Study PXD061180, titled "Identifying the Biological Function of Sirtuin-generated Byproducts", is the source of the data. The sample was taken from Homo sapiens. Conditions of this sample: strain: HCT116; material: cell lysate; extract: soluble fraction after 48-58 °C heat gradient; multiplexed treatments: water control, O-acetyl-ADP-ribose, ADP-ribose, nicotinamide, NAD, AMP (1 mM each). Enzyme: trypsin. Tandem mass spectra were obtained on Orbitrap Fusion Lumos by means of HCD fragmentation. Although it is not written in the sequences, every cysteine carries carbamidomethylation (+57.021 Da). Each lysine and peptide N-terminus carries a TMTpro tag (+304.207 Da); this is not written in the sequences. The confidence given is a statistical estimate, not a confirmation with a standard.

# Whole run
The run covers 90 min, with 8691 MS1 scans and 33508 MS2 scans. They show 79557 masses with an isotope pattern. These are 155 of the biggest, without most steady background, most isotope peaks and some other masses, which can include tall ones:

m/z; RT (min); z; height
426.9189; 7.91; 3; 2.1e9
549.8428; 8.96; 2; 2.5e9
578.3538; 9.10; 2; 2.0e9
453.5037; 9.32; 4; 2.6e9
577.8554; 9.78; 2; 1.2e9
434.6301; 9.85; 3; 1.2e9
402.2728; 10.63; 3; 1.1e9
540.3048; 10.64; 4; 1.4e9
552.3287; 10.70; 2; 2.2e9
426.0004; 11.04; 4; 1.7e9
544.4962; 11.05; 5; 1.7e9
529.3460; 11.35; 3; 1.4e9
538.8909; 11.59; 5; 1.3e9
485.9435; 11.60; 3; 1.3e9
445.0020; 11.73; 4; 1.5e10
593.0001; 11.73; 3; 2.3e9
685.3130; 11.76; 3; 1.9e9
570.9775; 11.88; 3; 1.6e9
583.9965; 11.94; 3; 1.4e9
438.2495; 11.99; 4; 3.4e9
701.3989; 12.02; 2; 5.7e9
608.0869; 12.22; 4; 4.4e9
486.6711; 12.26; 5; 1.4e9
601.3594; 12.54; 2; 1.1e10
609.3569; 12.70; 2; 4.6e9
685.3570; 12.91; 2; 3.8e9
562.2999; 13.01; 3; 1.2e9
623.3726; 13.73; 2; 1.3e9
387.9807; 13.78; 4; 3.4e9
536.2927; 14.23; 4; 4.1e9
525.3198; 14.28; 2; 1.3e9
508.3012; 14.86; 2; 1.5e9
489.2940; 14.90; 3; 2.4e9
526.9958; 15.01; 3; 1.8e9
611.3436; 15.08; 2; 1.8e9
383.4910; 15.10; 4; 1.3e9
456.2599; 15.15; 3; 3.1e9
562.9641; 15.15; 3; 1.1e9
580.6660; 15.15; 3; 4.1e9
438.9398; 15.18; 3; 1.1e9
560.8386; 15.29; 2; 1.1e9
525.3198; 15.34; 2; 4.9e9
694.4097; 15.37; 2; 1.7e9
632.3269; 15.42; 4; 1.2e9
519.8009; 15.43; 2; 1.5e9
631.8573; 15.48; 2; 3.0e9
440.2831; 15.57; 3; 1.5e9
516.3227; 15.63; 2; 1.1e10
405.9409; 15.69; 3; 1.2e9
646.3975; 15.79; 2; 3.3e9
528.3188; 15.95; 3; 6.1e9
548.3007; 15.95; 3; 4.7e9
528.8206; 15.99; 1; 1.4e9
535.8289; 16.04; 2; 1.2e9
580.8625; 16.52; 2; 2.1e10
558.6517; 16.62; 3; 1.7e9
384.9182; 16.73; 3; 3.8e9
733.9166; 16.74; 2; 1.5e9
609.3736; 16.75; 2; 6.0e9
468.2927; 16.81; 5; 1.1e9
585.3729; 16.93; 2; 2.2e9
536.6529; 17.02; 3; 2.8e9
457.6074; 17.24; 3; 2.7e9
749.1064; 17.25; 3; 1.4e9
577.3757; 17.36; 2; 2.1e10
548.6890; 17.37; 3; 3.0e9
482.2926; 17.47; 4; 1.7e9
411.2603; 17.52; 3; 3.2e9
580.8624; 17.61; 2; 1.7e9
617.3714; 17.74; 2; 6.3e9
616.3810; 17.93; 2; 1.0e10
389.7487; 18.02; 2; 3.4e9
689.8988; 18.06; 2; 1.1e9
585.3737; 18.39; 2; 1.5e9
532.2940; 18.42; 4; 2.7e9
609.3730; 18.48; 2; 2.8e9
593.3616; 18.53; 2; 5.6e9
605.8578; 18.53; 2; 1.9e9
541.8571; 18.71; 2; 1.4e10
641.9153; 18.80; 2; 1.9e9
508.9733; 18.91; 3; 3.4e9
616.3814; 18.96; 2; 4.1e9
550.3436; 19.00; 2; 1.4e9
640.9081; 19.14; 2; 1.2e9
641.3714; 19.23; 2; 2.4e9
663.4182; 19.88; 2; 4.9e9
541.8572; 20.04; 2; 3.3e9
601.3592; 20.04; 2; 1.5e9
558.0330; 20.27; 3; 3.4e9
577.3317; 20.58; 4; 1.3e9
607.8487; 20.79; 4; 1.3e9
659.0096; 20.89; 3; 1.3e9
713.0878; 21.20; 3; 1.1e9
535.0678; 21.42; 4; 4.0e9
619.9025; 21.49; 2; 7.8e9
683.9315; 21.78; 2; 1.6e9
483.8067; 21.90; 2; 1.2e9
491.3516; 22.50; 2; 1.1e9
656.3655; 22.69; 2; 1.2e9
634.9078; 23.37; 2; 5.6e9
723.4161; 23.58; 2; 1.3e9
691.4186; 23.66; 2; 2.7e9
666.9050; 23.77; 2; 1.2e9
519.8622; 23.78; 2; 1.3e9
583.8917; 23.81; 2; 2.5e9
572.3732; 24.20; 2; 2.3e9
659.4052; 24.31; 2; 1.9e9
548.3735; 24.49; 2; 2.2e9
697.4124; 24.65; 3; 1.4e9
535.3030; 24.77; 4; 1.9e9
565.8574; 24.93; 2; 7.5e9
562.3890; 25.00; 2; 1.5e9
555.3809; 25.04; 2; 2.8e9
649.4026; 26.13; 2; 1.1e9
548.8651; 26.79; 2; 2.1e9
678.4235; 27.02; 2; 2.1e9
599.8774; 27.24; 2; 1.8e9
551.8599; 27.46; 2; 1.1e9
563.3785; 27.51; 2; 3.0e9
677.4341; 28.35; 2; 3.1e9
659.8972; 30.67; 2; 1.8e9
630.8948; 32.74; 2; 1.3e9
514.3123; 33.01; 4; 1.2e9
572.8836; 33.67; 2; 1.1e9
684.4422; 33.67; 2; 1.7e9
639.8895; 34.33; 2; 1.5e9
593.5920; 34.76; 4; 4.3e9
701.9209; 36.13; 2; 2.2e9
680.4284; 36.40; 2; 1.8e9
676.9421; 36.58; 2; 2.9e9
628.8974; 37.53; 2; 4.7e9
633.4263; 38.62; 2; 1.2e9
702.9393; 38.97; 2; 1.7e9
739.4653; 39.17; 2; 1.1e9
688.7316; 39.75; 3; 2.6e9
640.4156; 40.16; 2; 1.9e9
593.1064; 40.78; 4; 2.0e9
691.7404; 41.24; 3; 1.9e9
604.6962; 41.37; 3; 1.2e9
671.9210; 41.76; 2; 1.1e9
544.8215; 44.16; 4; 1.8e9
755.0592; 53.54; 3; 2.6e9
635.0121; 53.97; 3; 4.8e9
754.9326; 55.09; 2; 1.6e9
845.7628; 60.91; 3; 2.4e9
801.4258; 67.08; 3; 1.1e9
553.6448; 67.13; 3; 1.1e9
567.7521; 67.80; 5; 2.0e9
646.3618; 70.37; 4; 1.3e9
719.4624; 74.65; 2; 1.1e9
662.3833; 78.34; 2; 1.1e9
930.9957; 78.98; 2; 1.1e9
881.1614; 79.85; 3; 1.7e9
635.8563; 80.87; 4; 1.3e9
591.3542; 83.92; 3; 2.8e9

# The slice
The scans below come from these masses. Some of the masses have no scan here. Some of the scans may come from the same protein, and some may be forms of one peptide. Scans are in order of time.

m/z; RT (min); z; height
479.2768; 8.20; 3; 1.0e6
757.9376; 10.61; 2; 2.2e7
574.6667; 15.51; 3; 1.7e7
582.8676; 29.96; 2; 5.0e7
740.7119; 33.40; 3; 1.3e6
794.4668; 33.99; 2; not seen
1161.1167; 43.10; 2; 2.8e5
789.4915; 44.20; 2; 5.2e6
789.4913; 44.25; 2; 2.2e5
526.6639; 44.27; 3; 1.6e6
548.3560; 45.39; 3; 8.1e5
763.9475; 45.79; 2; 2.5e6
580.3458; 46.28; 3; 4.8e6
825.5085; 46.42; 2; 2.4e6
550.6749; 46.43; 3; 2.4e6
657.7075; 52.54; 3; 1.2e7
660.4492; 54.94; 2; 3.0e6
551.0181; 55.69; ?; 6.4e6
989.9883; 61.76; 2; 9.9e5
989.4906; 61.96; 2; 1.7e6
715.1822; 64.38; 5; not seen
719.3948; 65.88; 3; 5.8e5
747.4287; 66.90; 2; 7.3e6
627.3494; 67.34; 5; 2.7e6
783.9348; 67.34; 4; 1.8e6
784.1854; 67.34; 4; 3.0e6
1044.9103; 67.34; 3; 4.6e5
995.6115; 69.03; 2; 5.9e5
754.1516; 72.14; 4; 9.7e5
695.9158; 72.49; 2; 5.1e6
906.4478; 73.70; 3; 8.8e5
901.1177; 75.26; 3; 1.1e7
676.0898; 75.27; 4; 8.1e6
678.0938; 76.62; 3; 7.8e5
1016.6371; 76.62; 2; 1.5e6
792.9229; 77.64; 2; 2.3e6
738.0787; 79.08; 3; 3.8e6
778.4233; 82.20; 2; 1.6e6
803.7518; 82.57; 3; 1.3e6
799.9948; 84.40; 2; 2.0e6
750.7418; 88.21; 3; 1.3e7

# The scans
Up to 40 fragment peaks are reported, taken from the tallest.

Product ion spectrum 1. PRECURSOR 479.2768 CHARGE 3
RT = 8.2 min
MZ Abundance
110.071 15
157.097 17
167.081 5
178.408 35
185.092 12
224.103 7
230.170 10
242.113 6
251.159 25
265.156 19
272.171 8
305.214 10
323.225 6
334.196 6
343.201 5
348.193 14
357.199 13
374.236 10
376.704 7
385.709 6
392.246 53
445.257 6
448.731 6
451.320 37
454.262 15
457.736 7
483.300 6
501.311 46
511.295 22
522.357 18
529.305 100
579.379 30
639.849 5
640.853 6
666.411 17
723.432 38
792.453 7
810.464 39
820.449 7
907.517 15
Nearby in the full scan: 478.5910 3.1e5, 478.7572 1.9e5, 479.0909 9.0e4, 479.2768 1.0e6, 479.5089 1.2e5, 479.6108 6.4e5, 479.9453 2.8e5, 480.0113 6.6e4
Fragment matches: immonium H = 110.07, internal-PS-CO = 157.10, internal-PS-H2O = 167.08, internal-PS = 185.09, internal-PSG-H2O = 224.10, internal-PSG = 242.11, b2++ = 265.16, cleaved tag = 305.21, b4-H2O++ = 348.19, b4++ = 357.20, b5-H2O++ = 376.70, b5++ = 385.71, b1+ = 392.25, y7-H2O++ = 445.26, b7-H2O++ = 448.73, y1+ = 451.32, y7++ = 454.26, b7++ = 457.74, a2+ = 501.31, b2-H2O+ = 511.30, y2+ = 522.36, b2+ = 529.31, y3+ = 579.38, y4+ = 666.41, y5+ = 723.43, y6-H2O+ = 792.45, y6+ = 810.46, y7+ = 907.52
Assignment: SHPSGSGAK
Confidence: confident, 99%
From: Shootin-1 (SHTN1, A0MZ66)

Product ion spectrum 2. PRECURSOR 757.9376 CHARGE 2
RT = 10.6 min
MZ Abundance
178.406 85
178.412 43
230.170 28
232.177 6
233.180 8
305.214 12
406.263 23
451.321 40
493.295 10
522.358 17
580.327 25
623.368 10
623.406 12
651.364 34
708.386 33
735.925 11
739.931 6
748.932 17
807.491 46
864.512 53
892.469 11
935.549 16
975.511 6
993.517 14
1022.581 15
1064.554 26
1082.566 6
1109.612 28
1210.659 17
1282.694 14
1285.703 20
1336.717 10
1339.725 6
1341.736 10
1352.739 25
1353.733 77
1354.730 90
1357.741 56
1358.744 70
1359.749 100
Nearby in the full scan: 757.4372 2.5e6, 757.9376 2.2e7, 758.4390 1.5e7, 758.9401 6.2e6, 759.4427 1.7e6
Fragment matches: cleaved tag = 305.21, b1+ = 406.26, y1+ = 451.32, b2+ = 493.30, y2+ = 522.36, b3+ = 580.33, a4+ = 623.37, y3+ = 623.41, b4+ = 651.36, b5+ = 708.39, parent-H2O++ = 748.93, y5+ = 807.49, y6+ = 864.51, b7+ = 892.47, y7+ = 935.55, b8-H2O+ = 975.51, b8+ = 993.52, y8+ = 1022.58, b9+ = 1064.55, y9+ = 1109.61
Assignment: TSSAGPSTAK
Confidence: confident, 99%
From: Integrator complex subunit 12 (INTS12, Q96CB8)

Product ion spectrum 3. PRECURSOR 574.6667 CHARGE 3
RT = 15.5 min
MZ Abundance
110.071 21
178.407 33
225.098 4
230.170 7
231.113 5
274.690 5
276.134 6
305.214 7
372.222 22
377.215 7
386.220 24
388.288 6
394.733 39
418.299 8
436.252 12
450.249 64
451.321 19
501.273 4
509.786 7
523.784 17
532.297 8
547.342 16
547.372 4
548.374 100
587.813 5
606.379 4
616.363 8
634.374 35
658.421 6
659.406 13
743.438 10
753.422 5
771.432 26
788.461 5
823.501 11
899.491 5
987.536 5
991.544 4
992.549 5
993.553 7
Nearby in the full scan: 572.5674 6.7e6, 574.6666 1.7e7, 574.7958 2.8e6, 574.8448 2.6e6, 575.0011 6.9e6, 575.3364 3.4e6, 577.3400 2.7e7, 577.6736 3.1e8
Fragment matches: immonium H = 110.07, internal-SH = 225.10, y2++ = 274.69, internal-QF = 276.13, cleaved tag = 305.21, b4-H2O++ = 377.22, b4++ = 386.22, b1+ = 418.30, b5++ = 450.25, y1+ = 451.32, b6++ = 523.78, b2+ = 547.34, y2+ = 548.37, b7++ = 587.81, a3+ = 606.38, b3-H2O+ = 616.36, b3+ = 634.37, y3-H2O+ = 658.42, y3-NH3+ = 659.41, a4+ = 743.44, b4-H2O+ = 753.42, b4+ = 771.43, y4+ = 823.50, b5+ = 899.49
Assignment: IESHQFQPK
Confidence: confident, 99%
From: F-actin-capping protein subunit alpha-1 (CAPZA1, P52907)

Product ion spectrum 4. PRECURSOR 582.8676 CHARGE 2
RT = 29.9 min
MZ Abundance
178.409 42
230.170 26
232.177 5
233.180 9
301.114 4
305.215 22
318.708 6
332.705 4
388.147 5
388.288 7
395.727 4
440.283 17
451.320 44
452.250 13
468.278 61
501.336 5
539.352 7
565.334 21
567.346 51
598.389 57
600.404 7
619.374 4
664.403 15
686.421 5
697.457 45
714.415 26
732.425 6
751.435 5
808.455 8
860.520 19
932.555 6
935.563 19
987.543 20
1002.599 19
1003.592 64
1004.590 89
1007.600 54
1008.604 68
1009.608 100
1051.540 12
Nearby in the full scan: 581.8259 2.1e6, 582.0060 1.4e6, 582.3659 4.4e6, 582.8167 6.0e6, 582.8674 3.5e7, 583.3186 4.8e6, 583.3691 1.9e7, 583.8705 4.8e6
Fragment matches: nothing assigned
Assignment: no reliable match

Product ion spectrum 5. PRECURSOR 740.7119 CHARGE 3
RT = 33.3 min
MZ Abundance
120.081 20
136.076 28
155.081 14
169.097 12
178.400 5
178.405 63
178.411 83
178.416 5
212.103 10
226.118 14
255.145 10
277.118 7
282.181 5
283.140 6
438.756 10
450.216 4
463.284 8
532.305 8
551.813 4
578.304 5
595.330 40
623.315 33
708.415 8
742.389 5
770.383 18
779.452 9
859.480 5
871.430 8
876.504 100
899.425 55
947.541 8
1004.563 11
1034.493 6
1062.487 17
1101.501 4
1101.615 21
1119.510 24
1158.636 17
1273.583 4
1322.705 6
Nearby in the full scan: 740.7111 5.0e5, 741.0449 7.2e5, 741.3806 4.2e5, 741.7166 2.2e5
Fragment matches: immonium F = 120.08, immonium Y = 136.08, internal-GP = 155.08, internal-AP = 169.10, internal-GPG = 212.10, internal-PGA = 226.12, internal-FE = 277.12, internal-PAL = 282.18, internal-GPGA = 283.14, y8++ = 438.76, b2+ = 463.28, y5-NH3+ = 578.30, y5+ = 595.33, b3+ = 623.32, y6+ = 708.42, a4+ = 742.39, b4+ = 770.38, y7+ = 779.45, y8-NH3+ = 859.48, a5+ = 871.43, y8+ = 876.50, b5+ = 899.43, y9+ = 947.54, y10+ = 1004.56, a6+ = 1034.49, b6+ = 1062.49, b7-H2O+ = 1101.50, y11+ = 1101.62, b7+ = 1119.51, y12+ = 1158.64, b9+ = 1273.58
Assignment: SACFEYGPGAPALPSHVR
Confidence: confident, 99%
From: UPF0598 protein C8orf82 (C8orf82, Q6P1X6)

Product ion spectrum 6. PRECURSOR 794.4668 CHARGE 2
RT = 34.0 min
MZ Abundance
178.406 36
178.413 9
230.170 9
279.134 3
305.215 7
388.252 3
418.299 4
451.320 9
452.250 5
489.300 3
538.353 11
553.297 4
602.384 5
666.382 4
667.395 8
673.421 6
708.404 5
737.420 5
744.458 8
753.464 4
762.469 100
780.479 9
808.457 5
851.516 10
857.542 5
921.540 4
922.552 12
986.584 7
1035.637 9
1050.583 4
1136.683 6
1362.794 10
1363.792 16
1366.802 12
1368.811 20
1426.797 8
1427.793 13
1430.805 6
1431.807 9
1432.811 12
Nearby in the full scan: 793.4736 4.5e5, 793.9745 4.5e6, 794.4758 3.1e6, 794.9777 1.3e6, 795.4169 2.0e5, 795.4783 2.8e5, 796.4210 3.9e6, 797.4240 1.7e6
Fragment matches: cleaved tag = 305.22, y1+ = 451.32, b1+ = 452.25, b2-CH4SO+ = 489.30, y2+ = 538.35, b2+ = 553.30, b3-CH4SO+ = 602.38, b3+ = 666.38, y3+ = 667.40, b4-CH4SO+ = 673.42, b4+ = 737.42, b5-CH4SO+ = 744.46, y4-H2O+ = 762.47, y4+ = 780.48, b5+ = 808.46, y5+ = 851.52, b6-CH4SO+ = 857.54, b6+ = 921.54, y6+ = 922.55, b7-CH4SO+ = 986.58, y7+ = 1035.64, b7+ = 1050.58, y8+ = 1136.68
Assignment: M[Oxidation]TIAALESK
Confidence: confident, 99%
From: Myosin-14 (MYH14, Q7Z406)

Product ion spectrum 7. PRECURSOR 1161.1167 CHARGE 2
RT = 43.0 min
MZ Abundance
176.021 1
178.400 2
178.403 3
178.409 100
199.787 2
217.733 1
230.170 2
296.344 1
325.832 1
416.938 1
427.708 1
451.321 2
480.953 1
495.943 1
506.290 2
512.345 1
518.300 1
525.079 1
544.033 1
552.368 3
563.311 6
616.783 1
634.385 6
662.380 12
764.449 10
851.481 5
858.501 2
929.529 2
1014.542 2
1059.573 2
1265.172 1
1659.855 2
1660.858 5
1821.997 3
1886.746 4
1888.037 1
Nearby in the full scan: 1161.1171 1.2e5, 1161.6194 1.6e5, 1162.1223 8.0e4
Fragment matches: y1+ = 451.32, b2+ = 506.29, y2+ = 552.37, b3+ = 563.31, a4+ = 634.39, b4+ = 662.38, y4+ = 764.45, y5+ = 851.48, b6+ = 858.50, y6+ = 1014.54, b8+ = 1059.57, y12+ = 1659.86
Assignment: SNGVPVSNFTYSPDTK
Confidence: confident, 99%
From: Lysosomal alpha-glucosidase (GAA, P10253)

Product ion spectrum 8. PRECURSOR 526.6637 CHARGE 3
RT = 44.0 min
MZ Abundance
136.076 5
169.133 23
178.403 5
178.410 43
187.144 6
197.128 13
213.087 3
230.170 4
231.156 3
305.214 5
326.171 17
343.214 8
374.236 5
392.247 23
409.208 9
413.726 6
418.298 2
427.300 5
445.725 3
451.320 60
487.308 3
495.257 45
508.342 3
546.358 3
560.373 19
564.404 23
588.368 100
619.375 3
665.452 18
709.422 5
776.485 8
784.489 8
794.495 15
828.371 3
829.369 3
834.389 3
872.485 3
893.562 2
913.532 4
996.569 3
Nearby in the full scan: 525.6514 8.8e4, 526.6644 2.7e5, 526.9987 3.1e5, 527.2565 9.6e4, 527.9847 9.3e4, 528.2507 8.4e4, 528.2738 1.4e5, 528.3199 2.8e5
Fragment matches: internal-PV-CO = 169.13, internal-PV = 197.13, cleaved tag = 305.21, internal-PVE = 326.17, b1+ = 392.25, y1+ = 451.32, a3+ = 560.37, y2+ = 564.40, b3+ = 588.37, y3+ = 665.45, y4-H2O+ = 776.49, b5+ = 784.49, y4+ = 794.50, y5+ = 893.56, b6+ = 913.53, b7-H2O+ = 996.57
Assignment: SPVPVETLK
Confidence: confident, 99%
From: Leucine-rich repeat flightless-interacting protein 1 (LRRFIP1, Q32MZ4)

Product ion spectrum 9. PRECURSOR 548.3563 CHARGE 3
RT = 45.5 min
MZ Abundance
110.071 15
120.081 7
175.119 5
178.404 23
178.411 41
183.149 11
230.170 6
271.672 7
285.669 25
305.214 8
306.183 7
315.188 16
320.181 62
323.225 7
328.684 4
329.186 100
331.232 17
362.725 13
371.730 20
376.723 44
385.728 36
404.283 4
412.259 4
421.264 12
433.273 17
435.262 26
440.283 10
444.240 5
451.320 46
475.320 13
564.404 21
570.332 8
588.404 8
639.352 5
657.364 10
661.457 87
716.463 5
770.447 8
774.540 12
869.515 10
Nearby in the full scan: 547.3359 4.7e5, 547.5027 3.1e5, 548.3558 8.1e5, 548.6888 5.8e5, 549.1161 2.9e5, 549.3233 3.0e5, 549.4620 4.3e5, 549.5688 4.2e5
Fragment matches: immonium H = 110.07, b2++ = 285.67, cleaved tag = 305.21, b3-H2O++ = 320.18, b3++ = 329.19, y3++ = 331.23, b4-H2O++ = 376.72, b4++ = 385.73, b1+ = 433.27, b5++ = 435.26, y1+ = 451.32, y2+ = 564.40, b2+ = 570.33, b3-H2O+ = 639.35, b3+ = 657.36, y3+ = 661.46, b4+ = 770.45, y4+ = 774.54, b5+ = 869.52
Assignment: QHSIVLPLK
Confidence: confident, 99%
From: Protein transport protein Sec31A (SEC31A, O94979)

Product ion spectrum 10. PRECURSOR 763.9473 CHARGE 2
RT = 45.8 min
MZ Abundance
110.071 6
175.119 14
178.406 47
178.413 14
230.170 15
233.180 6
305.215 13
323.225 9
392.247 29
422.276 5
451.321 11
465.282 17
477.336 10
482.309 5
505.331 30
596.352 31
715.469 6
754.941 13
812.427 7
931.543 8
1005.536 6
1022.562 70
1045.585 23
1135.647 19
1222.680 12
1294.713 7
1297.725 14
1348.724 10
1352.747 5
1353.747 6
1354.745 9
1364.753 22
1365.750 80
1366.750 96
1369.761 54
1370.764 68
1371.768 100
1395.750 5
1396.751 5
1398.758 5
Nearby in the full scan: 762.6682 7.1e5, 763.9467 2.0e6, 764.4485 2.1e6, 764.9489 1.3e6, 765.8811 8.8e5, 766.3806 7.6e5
Fragment matches: y1+ = 175.12, cleaved tag = 305.22, b1+ = 392.25, y4-NH3+ = 465.28, a2+ = 477.34, y4+ = 482.31, b2+ = 505.33, y6+ = 596.35, b4+ = 715.47, parent-H2O++ = 754.94, y8+ = 812.43, b6+ = 931.54, y10-NH3+ = 1005.54, y10+ = 1022.56, b8+ = 1045.59, y11+ = 1135.65
Assignment: SLPLSEGGPPLR
Confidence: confident, 99%
From: Msx2-interacting protein (SPEN, Q96T58)

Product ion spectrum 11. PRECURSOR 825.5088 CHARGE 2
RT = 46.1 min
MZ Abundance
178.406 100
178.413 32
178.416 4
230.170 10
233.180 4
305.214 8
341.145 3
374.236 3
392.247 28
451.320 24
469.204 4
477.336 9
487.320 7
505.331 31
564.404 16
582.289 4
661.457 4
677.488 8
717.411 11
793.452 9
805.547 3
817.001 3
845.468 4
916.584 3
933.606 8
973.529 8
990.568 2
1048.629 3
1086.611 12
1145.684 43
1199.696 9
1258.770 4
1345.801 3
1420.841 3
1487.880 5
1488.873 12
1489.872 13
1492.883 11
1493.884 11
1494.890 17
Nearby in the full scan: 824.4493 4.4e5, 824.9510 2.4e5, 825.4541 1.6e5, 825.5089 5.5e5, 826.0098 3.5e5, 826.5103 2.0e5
Fragment matches: cleaved tag = 305.21, internal-PDQ = 341.15, b1+ = 392.25, y1+ = 451.32, internal-PDQQ = 469.20, a2+ = 477.34, b2-H2O+ = 487.32, b2+ = 505.33, y2+ = 564.40, internal-PDQQL = 582.29, y3+ = 677.49, b4+ = 717.41, y4+ = 805.55, parent-NH3++ = 817.00, b5+ = 845.47, y5-NH3+ = 916.58, y5+ = 933.61, b6+ = 973.53, y6+ = 1048.63, b7+ = 1086.61, y7+ = 1145.68, b8+ = 1199.70, y8+ = 1258.77
Assignment: SIPDQQLLK
Confidence: confident, 99%
From: Shootin-1 (SHTN1, A0MZ66)

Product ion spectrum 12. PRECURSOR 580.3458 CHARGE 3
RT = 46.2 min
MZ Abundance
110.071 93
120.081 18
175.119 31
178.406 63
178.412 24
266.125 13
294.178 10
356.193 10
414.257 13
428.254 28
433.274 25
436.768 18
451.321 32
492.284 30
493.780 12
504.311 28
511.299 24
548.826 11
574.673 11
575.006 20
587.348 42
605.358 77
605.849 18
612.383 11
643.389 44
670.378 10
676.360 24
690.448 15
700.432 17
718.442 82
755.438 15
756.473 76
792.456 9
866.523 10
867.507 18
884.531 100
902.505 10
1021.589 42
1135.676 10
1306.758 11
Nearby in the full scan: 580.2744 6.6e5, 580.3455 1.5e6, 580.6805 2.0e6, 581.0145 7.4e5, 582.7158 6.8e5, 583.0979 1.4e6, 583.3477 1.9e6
Fragment matches: immonium H = 110.07, y1+ = 175.12, internal-HQ = 266.13, internal-QLN = 356.19, b5++ = 428.25, b1+ = 433.27, b6++ = 492.28, b2+ = 504.31, y8++ = 511.30, b7++ = 548.83, parent-NH3+++ = 574.67, parent-NH3+++ isotope = 575.01, b3-H2O+ = 587.35, b3+ = 605.36, b8++ = 605.85, y5+ = 643.39, a4+ = 690.45, b4-H2O+ = 700.43, b4+ = 718.44, y6+ = 756.47, y7-NH3+ = 867.51, y7+ = 884.53, y8+ = 1021.59, y11+ = 1306.76
Assignment: QATLHQLNQILR
Confidence: confident, 99%
From: Mediator of RNA polymerase II transcription subunit 14 (MED14, O60244)

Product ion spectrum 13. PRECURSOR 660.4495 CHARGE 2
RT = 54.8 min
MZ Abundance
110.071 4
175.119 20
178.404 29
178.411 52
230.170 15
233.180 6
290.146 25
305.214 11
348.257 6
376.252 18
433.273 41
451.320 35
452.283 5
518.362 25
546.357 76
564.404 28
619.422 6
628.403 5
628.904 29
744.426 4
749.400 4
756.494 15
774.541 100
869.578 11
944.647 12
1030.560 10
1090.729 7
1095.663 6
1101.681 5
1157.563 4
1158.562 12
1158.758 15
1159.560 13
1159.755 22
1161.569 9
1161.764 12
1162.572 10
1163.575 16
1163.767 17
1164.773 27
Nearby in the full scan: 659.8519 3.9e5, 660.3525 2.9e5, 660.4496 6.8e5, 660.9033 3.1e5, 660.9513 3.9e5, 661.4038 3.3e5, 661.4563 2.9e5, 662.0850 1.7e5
Fragment matches: cleaved tag = 305.21, a1+ = 348.26, b1+ = 376.25, b2+ = 433.27, y1+ = 451.32, a3+ = 518.36, b3+ = 546.36, y2+ = 564.40, b5+ = 756.49, y4+ = 774.54, b6+ = 869.58, y6+ = 944.65
Assignment: AGIPIIK
Confidence: fairly confident, 90%
From: Son of sevenless homolog 1 (SOS1, Q07889)

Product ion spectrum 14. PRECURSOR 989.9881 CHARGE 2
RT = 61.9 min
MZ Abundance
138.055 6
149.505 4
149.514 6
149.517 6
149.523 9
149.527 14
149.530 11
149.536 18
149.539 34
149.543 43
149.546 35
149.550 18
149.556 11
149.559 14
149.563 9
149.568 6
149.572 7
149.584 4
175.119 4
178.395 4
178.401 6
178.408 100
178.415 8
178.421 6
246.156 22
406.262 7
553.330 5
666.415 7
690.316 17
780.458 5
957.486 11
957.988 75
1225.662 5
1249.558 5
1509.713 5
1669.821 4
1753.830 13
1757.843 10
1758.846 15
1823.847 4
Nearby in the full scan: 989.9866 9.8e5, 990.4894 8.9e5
Fragment matches: y1+ = 175.12, y2+ = 246.16, b1+ = 406.26, b2+ = 553.33, b3+ = 666.42, y6+ = 690.32, b4+ = 780.46, parent-CH4SO++ = 957.49, parent-CH4SO++ isotope = 957.99
Assignment: TFLNM[Oxidation]FVDSNQDAR as its M+1 isotope
Confidence: fairly confident, 90%
From: Mediator of RNA polymerase II transcription subunit 14 (MED14, O60244)

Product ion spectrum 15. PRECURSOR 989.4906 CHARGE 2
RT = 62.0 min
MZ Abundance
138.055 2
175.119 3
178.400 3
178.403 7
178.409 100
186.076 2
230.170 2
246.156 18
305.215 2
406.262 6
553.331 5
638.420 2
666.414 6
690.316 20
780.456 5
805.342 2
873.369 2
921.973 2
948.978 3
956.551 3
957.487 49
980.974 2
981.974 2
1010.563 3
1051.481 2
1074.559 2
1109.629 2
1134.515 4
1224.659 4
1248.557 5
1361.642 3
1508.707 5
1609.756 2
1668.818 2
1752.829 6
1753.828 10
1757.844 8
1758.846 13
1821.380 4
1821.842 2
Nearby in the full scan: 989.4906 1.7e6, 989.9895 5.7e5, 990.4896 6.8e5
Fragment matches: y1+ = 175.12, y2+ = 246.16, cleaved tag = 305.22, b1+ = 406.26, b2+ = 553.33, a3+ = 638.42, b3+ = 666.41, y6+ = 690.32, b4+ = 780.46, y7+ = 805.34, parent-CH4SO++ = 957.49, parent-NH3++ = 980.97, b6-CH4SO+ = 1010.56, y9+ = 1051.48, b6+ = 1074.56, b7-CH4SO+ = 1109.63, y10-CH4SO+ = 1134.52, b8-CH4SO+ = 1224.66, y11-CH4SO+ = 1248.56, y12-CH4SO+ = 1361.64, y13-CH4SO+ = 1508.71, b12-CH4SO+ = 1668.82
Assignment: TFLNM[Oxidation]FVDSNQDAR
Confidence: confident, 99%
From: Mediator of RNA polymerase II transcription subunit 14 (MED14, O60244)

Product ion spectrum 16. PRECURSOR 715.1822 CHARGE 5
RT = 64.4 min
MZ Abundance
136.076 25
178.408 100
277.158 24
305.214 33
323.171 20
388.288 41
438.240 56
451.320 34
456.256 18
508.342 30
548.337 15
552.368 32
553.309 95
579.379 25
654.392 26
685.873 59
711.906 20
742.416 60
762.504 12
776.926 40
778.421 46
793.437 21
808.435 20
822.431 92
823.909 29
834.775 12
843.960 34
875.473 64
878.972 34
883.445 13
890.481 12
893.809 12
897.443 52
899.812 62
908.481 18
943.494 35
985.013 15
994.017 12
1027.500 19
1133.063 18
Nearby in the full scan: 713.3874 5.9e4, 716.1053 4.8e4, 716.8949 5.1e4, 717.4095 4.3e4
Fragment matches: immonium Y = 136.08, y5++ = 277.16, cleaved tag = 305.21, internal-PPQ = 323.17, y8++ = 438.24, y4+ = 456.26, internal-DK = 548.34, y5+ = 553.31, y9++ = 654.39, b9++ = 685.87, y10++ = 711.91, b10++ = 742.42, y7+ = 778.42, y11++ = 793.44, b11++ = 822.43, y12++ = 843.96, y8+ = 875.47, b12++ = 878.97, b17+++ = 899.81, y13++ = 908.48, b13++ = 943.49, b14-H2O++ = 985.01, b14++ = 994.02, b16++ = 1133.06
Assignment: LGPWERPTELCLETYDKPPQPPPSR
Confidence: confident, 99%
From: Keratinocyte differentiation factor 1 (KDF1, Q8NAX2) (or a close relative)

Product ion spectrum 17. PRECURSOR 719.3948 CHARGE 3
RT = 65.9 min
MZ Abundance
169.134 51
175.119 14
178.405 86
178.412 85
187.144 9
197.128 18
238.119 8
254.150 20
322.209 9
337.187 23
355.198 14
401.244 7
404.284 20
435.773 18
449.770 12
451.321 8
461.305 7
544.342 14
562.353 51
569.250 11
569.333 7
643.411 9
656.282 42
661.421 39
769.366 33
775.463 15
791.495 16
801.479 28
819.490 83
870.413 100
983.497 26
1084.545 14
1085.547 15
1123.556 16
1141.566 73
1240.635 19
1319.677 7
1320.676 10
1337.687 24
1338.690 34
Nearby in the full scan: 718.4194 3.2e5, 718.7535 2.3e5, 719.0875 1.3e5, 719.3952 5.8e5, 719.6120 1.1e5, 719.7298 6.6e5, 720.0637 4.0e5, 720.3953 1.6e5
Fragment matches: internal-PV-CO = 169.13, y1+ = 175.12, internal-PV = 197.13, internal-PVG = 254.15, internal-VGTP = 355.20, b1+ = 404.28, b2+ = 461.31, b3-H2O+ = 544.34, b3+ = 562.35, y4+ = 569.25, internal-PVGTIT = 569.33, b4-H2O+ = 643.41, y5+ = 656.28, b4+ = 661.42, y6+ = 769.37, a6+ = 791.50, b6-H2O+ = 801.48, b6+ = 819.49, y7+ = 870.41, y8+ = 983.50, y9+ = 1084.55, y9+ isotope = 1085.55, y10-H2O+ = 1123.56, y10+ = 1141.57, y11+ = 1240.64, y12-H2O+ = 1319.68, y12-H2O+ isotope = 1320.68, y12+ = 1337.69, y12+ isotope = 1338.69
Assignment: VGTVGTPVGTITLSCAYR
Confidence: confident, 99%
From: Autophagy-related protein 13 (ATG13, O75143)

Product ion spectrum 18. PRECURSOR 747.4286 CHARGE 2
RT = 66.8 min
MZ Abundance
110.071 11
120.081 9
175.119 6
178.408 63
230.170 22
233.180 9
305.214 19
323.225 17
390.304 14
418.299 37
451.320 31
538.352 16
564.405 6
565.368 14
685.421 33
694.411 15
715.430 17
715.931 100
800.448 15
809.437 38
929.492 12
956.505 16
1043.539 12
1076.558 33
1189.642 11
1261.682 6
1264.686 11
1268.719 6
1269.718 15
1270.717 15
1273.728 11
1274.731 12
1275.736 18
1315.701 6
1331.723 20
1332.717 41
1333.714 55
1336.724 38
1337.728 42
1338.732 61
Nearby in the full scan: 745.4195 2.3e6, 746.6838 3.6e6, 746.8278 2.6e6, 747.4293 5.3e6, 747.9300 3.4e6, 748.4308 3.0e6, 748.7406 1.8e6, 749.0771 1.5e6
Fragment matches: immonium F = 120.08, cleaved tag = 305.21, a1+ = 390.30, b1+ = 418.30, y1+ = 451.32, y2+ = 538.35, y3+ = 685.42, b4+ = 809.44, b5+ = 956.51, b6+ = 1043.54, y6+ = 1076.56
Assignment: LDFEFSK
Confidence: tentative, 50%
Other contenders: LFDEFSK [doubtful, 30%]
The peaks leave doubt about the order of one residue pair.
From: Integrin alpha-11 (ITGA11, Q9UKX5), if the peptide is right

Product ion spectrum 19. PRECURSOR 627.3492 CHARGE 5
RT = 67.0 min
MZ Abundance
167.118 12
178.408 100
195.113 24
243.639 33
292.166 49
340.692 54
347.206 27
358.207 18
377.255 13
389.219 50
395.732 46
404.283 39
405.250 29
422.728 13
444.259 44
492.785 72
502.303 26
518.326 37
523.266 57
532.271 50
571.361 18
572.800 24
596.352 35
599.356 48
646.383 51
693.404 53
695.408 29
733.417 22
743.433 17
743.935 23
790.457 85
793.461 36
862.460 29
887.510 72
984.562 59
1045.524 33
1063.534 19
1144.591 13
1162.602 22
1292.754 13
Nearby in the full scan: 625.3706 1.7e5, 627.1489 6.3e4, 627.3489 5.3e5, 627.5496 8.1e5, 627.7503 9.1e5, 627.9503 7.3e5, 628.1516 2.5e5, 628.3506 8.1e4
Fragment matches: internal-PP-CO = 167.12, internal-PP = 195.11, internal-PPP = 292.17, y6++ = 347.21, internal-PPPP = 389.22, y7++ = 395.73, b1+ = 404.28, internal-PPPL = 405.25, y8++ = 444.26, y9++ = 492.79, internal-PPPPL = 502.30, b2+ = 518.33, y5+ = 596.35, internal-PPPPPL = 599.36, b3+ = 646.38, y6+ = 693.40, b4+ = 733.42, y14++ = 743.43, y14++ isotope = 743.94, y7+ = 790.46, b5+ = 862.46, y8+ = 887.51, y9+ = 984.56, b7-H2O+ = 1045.52, b7+ = 1063.53, b8-H2O+ = 1144.59, b8+ = 1162.60
Assignment: VNQSENSVPPPPPPPPPLPPPPPNPIR
Confidence: confident, 99%
From: Shootin-1 (SHTN1, A0MZ66)

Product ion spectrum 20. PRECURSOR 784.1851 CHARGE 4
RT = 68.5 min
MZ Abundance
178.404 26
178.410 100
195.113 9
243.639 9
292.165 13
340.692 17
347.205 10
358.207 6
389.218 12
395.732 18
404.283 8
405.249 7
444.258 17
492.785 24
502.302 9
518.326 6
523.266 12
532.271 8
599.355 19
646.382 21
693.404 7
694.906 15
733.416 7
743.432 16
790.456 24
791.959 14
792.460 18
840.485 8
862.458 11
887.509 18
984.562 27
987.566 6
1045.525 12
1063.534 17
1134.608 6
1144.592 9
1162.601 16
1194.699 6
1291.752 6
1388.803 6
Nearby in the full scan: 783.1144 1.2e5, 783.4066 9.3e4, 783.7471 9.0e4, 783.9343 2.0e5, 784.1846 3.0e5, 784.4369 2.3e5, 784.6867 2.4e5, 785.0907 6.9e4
Fragment matches: internal-PP = 195.11, internal-PPP = 292.17, y6++ = 347.21, internal-PPPP = 389.22, y7++ = 395.73, b1+ = 404.28, internal-PPPL = 405.25, y8++ = 444.26, y9++ = 492.79, internal-PPPPL = 502.30, b2+ = 518.33, internal-PPPPPL = 599.36, b3+ = 646.38, y6+ = 693.40, y13++ = 694.91, b4+ = 733.42, y14++ = 743.43, y7+ = 790.46, y15++ = 791.96, y15++ isotope = 792.46, y16++ = 840.49, b5+ = 862.46, y8+ = 887.51, y9+ = 984.56, b7-H2O+ = 1045.53, b7+ = 1063.53, a8+ = 1134.61, b8-H2O+ = 1144.59, b8+ = 1162.60, y11+ = 1194.70, y12+ = 1291.75, y13+ = 1388.80
Assignment: VNQSENSVPPPPPPPPPLPPPPPNPIR as its M+1 isotope
Confidence: confident, 99%
From: Shootin-1 (SHTN1, A0MZ66)

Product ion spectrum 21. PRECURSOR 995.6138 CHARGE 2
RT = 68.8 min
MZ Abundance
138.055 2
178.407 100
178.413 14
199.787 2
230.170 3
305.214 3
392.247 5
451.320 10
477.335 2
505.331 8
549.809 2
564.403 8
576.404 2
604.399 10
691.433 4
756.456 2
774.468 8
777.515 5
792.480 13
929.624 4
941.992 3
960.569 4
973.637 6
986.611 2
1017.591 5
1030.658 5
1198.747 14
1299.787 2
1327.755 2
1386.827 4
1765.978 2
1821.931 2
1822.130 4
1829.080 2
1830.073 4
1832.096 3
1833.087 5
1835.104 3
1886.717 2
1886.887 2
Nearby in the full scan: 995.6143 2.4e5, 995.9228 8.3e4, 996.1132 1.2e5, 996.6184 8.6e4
Fragment matches: cleaved tag = 305.21, b1+ = 392.25, y1+ = 451.32, a2+ = 477.34, b2+ = 505.33, y2+ = 564.40, a3+ = 576.40, b3+ = 604.40, b4+ = 691.43, b5-H2O+ = 774.47, y4+ = 777.52, b5+ = 792.48, b7+ = 960.57, y6+ = 973.64, parent-H2O++ = 986.61, b8+ = 1017.59, y7+ = 1030.66, y9+ = 1198.75, y10+ = 1299.79, b11+ = 1327.76, y11+ = 1386.83
Assignment: SLVSTPAGPVNVLK
Confidence: confident, 99%
From: Msx2-interacting protein (SPEN, Q96T58)

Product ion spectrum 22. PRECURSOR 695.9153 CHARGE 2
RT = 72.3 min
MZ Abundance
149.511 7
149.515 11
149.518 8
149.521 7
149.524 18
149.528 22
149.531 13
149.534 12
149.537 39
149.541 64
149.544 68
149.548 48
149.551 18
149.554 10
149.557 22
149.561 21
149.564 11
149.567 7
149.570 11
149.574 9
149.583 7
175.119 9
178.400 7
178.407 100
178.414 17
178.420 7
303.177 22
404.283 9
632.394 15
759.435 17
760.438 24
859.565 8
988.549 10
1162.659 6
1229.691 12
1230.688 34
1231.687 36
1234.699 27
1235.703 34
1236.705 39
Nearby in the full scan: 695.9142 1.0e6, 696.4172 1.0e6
Fragment matches: y1+ = 175.12, y2+ = 303.18, b1+ = 404.28, b3+ = 632.39, y6+ = 759.44
Assignment: VLDILTEQR
Confidence: tentative, 55%
From: Integrator complex subunit 3 (INTS3, Q68E01), if the peptide is right

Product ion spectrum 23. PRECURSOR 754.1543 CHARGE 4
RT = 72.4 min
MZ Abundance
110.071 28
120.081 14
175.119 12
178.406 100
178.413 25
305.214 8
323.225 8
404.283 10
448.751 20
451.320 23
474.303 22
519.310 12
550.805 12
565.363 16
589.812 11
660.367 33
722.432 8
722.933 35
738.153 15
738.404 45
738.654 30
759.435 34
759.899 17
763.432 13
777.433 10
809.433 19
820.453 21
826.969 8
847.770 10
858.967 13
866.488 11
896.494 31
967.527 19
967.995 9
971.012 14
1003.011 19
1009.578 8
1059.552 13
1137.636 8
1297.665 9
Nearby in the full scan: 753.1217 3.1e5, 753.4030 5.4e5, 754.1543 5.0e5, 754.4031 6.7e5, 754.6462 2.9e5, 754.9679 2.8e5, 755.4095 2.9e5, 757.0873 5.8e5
Fragment matches: immonium H = 110.07, y1+ = 175.12, cleaved tag = 305.21, b1+ = 404.28, y8++ = 448.75, y4+ = 474.30, b7++ = 550.81, y6+ = 660.37, parent-CH4SO++++ = 738.15, parent-CH4SO++++ isotope = 738.40, parent-CH4SO++++ 2nd isotope = 738.65, y7+ = 759.44, b11++ = 759.90, b12++ = 809.43, b13++ = 858.97, y8+ = 896.49, b16++ = 1003.01, y9+ = 1009.58, b17++ = 1059.55, y11+ = 1137.64, y12+ = 1297.67
Assignment: VQAERPDTM[Oxidation]LGVVCGALHVADVSLR
Confidence: confident, 99%
From: Acetyl-CoA carboxylase 1 (ACACA, Q13085)

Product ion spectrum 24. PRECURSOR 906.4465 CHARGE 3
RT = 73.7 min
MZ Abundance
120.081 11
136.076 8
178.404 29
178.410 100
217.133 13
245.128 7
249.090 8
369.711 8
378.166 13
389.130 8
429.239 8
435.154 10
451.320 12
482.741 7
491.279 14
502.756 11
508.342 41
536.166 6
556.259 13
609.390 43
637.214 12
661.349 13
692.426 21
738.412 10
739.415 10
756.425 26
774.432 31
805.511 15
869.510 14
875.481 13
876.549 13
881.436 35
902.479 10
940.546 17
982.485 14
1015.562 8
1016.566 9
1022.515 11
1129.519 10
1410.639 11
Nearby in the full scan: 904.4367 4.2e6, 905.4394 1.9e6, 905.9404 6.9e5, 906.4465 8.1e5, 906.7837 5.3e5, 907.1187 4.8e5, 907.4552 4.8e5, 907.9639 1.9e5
Fragment matches: immonium F = 120.08, y4-H2O++ = 369.71, internal-ADSD = 389.13, y1+ = 451.32, b2+ = 491.28, y2+ = 508.34, y3+ = 609.39, y4-CH4SO+ = 692.43, y4-H2O+ = 738.41, y4+ = 756.43, y5-CH4SO+ = 805.51, y5+ = 869.51, y6-CH4SO+ = 876.55, y6+ = 940.55, b7+ = 1129.52
Assignment: ADCTITM[Dioxidation]ADSDFLALM[Oxidation]TGK
Confidence: tentative, 40%
From: Sterol carrier protein 2 (SCP2, P22307), if the peptide is right

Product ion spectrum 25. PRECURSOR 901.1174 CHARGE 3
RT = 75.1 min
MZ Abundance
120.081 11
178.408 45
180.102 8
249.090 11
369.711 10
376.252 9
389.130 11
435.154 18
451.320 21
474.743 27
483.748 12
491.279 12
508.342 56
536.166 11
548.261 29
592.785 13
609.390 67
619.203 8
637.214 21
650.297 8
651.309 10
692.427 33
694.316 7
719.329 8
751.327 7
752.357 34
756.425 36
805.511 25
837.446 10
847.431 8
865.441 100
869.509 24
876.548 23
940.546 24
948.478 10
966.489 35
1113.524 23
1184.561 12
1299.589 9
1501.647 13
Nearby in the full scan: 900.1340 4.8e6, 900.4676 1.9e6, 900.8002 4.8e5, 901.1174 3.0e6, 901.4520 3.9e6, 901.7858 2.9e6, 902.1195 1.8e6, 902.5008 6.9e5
Fragment matches: immonium F = 120.08, internal-TM[Oxidation] = 249.09, y4-H2O++ = 369.71, b1+ = 376.25, internal-ADSD = 389.13, internal-TM[Oxidation]AD = 435.15, y1+ = 451.32, b2+ = 491.28, y2+ = 508.34, y3+ = 609.39, b3+ = 651.31, y4-CH4SO+ = 692.43, b4+ = 752.36, y4+ = 756.43, y5-CH4SO+ = 805.51, a5+ = 837.45, b5-H2O+ = 847.43, b5+ = 865.44, y5+ = 869.51, y6-CH4SO+ = 876.55, y6+ = 940.55, b6-H2O+ = 948.48, b6+ = 966.49, b7+ = 1113.52, b8+ = 1184.56, b9+ = 1299.59, b11+ = 1501.65
Assignment: ADCTITM[Oxidation]ADSDFLALM[Oxidation]TGK
Confidence: confident, 99%
From: Sterol carrier protein 2 (SCP2, P22307)

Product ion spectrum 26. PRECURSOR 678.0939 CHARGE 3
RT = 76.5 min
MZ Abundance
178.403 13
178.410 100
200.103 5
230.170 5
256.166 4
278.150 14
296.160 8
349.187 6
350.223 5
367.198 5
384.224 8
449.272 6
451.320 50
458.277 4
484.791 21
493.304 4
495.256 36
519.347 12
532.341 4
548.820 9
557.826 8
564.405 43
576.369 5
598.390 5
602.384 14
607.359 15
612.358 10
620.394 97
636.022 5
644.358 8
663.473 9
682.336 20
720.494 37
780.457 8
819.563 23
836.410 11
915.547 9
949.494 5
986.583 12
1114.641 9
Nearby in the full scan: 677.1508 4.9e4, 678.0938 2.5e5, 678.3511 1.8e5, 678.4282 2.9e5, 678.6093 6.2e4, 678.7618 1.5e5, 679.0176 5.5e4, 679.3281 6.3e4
Fragment matches: internal-AQ = 200.10, internal-VVG = 256.17, internal-TPP-H2O = 278.15, internal-TPP = 296.16, internal-PPTA = 367.20, internal-QVVG = 384.22, y1+ = 451.32, internal-PPTAQ = 495.26, b2+ = 519.35, y2+ = 564.41, b3-H2O+ = 602.38, b3+ = 620.39, y3+ = 663.47, y4+ = 720.49, y5+ = 819.56, b6+ = 915.55, b7+ = 986.58, b8+ = 1114.64
Assignment: TITPPTAQVVGVLK
Confidence: confident, 99%
From: F-actin-capping protein subunit alpha-1 (CAPZA1, P52907)

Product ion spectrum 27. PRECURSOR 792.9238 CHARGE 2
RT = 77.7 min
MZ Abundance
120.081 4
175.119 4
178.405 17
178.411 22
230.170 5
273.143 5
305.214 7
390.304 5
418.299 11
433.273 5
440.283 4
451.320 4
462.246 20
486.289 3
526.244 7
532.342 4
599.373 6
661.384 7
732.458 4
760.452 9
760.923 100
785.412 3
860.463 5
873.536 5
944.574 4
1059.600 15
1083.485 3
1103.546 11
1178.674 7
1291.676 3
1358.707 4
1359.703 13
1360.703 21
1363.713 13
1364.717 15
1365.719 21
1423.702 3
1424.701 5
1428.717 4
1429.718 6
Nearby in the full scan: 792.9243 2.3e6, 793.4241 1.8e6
Fragment matches: immonium F = 120.08, y1+ = 175.12, cleaved tag = 305.21, a1+ = 390.30, b1+ = 418.30, y4-CH4SO+ = 462.25, y4+ = 526.24, b2+ = 532.34, b3+ = 661.38, a4+ = 732.46, b4+ = 760.45, parent-CH4SO++ = 760.92, y8-CH4SO+ = 860.46, b5+ = 873.54, b6+ = 944.57, b7+ = 1059.60, y10-CH4SO+ = 1103.55
Assignment: INEVLADFM[Oxidation]GR
Confidence: confident, 99%
From: 1,25-dihydroxyvitamin D(3) 24-hydroxylase, mitochondrial (CYP24A1, Q07973)

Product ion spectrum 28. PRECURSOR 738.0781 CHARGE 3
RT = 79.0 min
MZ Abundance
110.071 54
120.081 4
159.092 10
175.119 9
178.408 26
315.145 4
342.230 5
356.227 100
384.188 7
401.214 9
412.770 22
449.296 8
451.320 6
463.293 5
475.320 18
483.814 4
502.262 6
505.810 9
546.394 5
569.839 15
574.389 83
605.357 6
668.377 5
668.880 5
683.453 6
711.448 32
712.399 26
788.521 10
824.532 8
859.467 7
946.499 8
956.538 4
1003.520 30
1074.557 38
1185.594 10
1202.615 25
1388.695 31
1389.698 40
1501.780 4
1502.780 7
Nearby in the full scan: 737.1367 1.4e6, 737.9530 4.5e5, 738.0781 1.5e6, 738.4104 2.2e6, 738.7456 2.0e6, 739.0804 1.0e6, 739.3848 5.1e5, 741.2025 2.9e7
Fragment matches: immonium H = 110.07, immonium F = 120.08, immonium W = 159.09, y1+ = 175.12, internal-WQ = 315.15, b4++ = 356.23, y3-NH3+ = 384.19, y3+ = 401.21, b5++ = 412.77, b2+ = 475.32, y4+ = 502.26, b6++ = 505.81, a3+ = 546.39, b7++ = 569.84, b3+ = 574.39, b8++ = 605.36, b10-H2O++ = 668.38, b10-H2O++ isotope = 668.88, a4+ = 683.45, b4+ = 711.45, y6+ = 712.40, b5+ = 824.53, y7+ = 859.47, y8+ = 946.50, y9+ = 1003.52, y10+ = 1074.56, y11-NH3+ = 1185.59, y11+ = 1202.62, y12+ = 1388.70, y12+ isotope = 1389.70, y13+ = 1501.78, y13+ isotope = 1502.78
Assignment: GLVHIWQAGSFPITPER
Confidence: confident, 99%
From: Alsin (ALS2, Q96Q42)

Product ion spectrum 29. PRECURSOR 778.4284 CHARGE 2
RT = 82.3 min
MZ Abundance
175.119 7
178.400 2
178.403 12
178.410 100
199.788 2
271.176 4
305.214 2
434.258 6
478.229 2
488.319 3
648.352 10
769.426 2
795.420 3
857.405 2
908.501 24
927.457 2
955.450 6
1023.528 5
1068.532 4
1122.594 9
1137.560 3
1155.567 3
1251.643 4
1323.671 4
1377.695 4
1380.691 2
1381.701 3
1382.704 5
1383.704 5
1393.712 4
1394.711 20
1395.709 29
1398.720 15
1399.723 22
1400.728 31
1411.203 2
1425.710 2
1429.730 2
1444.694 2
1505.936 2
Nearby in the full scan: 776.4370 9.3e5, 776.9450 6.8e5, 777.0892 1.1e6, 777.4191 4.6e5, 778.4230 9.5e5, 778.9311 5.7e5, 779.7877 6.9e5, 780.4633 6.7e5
Fragment matches: y1+ = 175.12, y2-NH3+ = 271.18, cleaved tag = 305.21, b1+ = 434.26, y4+ = 488.32, b3+ = 648.35, parent-H2O++ = 769.43, b4+ = 795.42, y7+ = 908.50, a5+ = 927.46, b5+ = 955.45, y8+ = 1023.53, b6+ = 1068.53, y9+ = 1122.59, b7-H2O+ = 1137.56, b7+ = 1155.57
Assignment: EVDFCISLLR
Confidence: confident, 99%
From: Integrator complex subunit 3 (INTS3, Q68E01)

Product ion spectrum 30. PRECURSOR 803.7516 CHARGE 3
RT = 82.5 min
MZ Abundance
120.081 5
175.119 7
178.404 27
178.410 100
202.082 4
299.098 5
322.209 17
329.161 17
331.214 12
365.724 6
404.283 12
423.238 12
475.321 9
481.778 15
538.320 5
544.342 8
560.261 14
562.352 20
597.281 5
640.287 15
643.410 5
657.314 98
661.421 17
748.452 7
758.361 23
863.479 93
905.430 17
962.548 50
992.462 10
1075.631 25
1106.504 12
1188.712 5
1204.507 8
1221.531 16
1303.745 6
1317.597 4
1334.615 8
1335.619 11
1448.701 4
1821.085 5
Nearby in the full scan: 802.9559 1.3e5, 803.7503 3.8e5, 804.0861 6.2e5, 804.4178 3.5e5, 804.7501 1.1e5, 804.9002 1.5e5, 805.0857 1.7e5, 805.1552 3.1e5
Fragment matches: immonium F = 120.08, y1+ = 175.12, internal-NS = 202.08, y5++ = 329.16, b1+ = 404.28, b2+ = 475.32, b3-H2O+ = 544.34, y4+ = 560.26, b3+ = 562.35, y5-NH3+ = 640.29, b4-H2O+ = 643.41, y5+ = 657.31, b4+ = 661.42, b5+ = 748.45, y6+ = 758.36, b6+ = 863.48, y7+ = 905.43, b7+ = 962.55, y8+ = 992.46, b8+ = 1075.63, y9+ = 1106.50, b9+ = 1188.71, y10-NH3+ = 1204.51, y10+ = 1221.53, b10+ = 1303.75, y11-NH3+ = 1317.60, y11+ = 1334.62, y11+ isotope = 1335.62
Assignment: VASVSDVLLDNSFTPPCQR
Confidence: confident, 99%
From: Acetyl-CoA carboxylase 1 (ACACA, Q13085)

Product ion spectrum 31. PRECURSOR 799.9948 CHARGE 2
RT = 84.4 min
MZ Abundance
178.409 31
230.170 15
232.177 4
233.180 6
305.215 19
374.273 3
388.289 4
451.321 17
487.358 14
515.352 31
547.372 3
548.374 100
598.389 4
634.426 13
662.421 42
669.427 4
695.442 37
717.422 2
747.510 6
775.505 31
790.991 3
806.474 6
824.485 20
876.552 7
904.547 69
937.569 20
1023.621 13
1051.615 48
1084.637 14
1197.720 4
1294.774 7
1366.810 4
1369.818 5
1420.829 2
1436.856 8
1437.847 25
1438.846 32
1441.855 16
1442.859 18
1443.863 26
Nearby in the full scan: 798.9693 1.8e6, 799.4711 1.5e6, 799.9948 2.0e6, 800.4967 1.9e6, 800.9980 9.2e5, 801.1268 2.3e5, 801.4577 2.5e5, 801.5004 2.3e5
Fragment matches: cleaved tag = 305.22, a1+ = 374.27, y1+ = 451.32, a2+ = 487.36, b2+ = 515.35, y2+ = 548.37, a3+ = 634.43, b3+ = 662.42, y3+ = 695.44, a4+ = 747.51, b4+ = 775.51, parent-H2O++ = 790.99, y4-H2O+ = 806.47, y4+ = 824.49, a5+ = 876.55, b5+ = 904.55, y5+ = 937.57, a6+ = 1023.62, b6+ = 1051.62, y6+ = 1084.64, y7+ = 1197.72
Assignment: PLFLEFPK
Confidence: confident, 99%
From: Lysosomal alpha-glucosidase (GAA, P10253)

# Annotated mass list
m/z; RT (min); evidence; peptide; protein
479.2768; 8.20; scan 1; SHPSGSGAK; SHTN1
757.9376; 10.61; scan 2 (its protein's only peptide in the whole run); TSSAGPSTAK; INTS12 (rests on one peptide)
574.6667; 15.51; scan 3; IESHQFQPK; CAPZA1
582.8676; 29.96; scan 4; unknown; -
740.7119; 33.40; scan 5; SACFEYGPGAPALPSHVR; C8orf82
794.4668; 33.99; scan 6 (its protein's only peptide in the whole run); M[Oxidation]TIAALESK; MYH14 (rests on one peptide)
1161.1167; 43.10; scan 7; SNGVPVSNFTYSPDTK; GAA
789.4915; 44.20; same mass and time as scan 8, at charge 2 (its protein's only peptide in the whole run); SPVPVETLK; LRRFIP1 (rests on one peptide)
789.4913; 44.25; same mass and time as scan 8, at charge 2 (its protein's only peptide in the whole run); SPVPVETLK; LRRFIP1 (rests on one peptide)
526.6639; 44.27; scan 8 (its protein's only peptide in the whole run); SPVPVETLK; LRRFIP1 (rests on one peptide)
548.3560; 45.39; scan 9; QHSIVLPLK; SEC31A
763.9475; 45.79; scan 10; SLPLSEGGPPLR; SPEN
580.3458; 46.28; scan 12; QATLHQLNQILR; MED14
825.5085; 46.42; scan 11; SIPDQQLLK; SHTN1
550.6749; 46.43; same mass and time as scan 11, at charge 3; SIPDQQLLK; SHTN1
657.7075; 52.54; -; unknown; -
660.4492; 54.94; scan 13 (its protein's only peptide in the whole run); AGIPIIK; SOS1 (rests on one peptide)
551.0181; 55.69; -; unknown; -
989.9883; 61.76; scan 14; TFLNM[Oxidation]FVDSNQDAR as its M+1 isotope; MED14
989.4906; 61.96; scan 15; TFLNM[Oxidation]FVDSNQDAR; MED14
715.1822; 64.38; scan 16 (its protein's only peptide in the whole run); LGPWERPTELCLETYDKPPQPPPSR; KDF1 (or a close relative) (rests on one peptide)
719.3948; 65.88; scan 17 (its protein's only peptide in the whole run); VGTVGTPVGTITLSCAYR; ATG13 (rests on one peptide)
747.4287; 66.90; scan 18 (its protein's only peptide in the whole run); LDFEFSK (only a guess); ITGA11, if the peptide is right (rests on one peptide)
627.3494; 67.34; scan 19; VNQSENSVPPPPPPPPPLPPPPPNPIR; SHTN1
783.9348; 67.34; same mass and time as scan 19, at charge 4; VNQSENSVPPPPPPPPPLPPPPPNPIR; SHTN1
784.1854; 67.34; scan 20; VNQSENSVPPPPPPPPPLPPPPPNPIR as its M+1 isotope; SHTN1
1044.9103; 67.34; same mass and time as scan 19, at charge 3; VNQSENSVPPPPPPPPPLPPPPPNPIR; SHTN1
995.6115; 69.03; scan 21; SLVSTPAGPVNVLK; SPEN
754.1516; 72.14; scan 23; VQAERPDTM[Oxidation]LGVVCGALHVADVSLR; ACACA
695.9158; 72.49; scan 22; VLDILTEQR (uncertain); INTS3, if the peptide is right
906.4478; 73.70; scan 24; ADCTITM[Dioxidation]ADSDFLALM[Oxidation]TGK (only a guess); SCP2, if the peptide is right
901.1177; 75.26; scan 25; ADCTITM[Oxidation]ADSDFLALM[Oxidation]TGK; SCP2
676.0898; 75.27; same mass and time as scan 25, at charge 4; ADCTITM[Oxidation]ADSDFLALM[Oxidation]TGK; SCP2
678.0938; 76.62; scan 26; TITPPTAQVVGVLK; CAPZA1
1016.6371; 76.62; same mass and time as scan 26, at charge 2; TITPPTAQVVGVLK; CAPZA1
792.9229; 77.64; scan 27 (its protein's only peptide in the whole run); INEVLADFM[Oxidation]GR; CYP24A1 (rests on one peptide)
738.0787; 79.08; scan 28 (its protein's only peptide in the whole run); GLVHIWQAGSFPITPER; ALS2 (rests on one peptide)
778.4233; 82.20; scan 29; EVDFCISLLR; INTS3
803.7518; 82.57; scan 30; VASVSDVLLDNSFTPPCQR; ACACA
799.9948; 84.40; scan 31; PLFLEFPK; GAA
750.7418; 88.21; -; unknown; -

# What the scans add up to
- Scans 1, 11, 19 and 20: 3 peptides of Shootin-1 (SHTN1, A0MZ66). These scans cover residues 256-264, 345-371 and 381-389 of its 631 residues.
- Scans 3 and 26: 2 peptides of F-actin-capping protein subunit alpha-1 (CAPZA1, P52907). These scans cover residues 158-166 and 180-193 of its 286 residues.
- Scans 7 and 31: 2 peptides of Lysosomal alpha-glucosidase (GAA, P10253). These scans cover residues 726-733 and 918-933 of its 952 residues.
- Scans 10 and 21: 2 peptides of Msx2-interacting protein (SPEN, Q96T58). These scans cover residues 2681-2694 and 3537-3548 of its 3664 residues.
- Scans 12, 14 and 15: 2 peptides of Mediator of RNA polymerase II transcription subunit 14 (MED14, O60244). These scans cover residues 189-200 and 961-974 of its 1454 residues.
- Scans 23 and 30: 2 peptides of Acetyl-CoA carboxylase 1 (ACACA, Q13085). These scans cover residues 621-645 and 1214-1232 of its 2346 residues.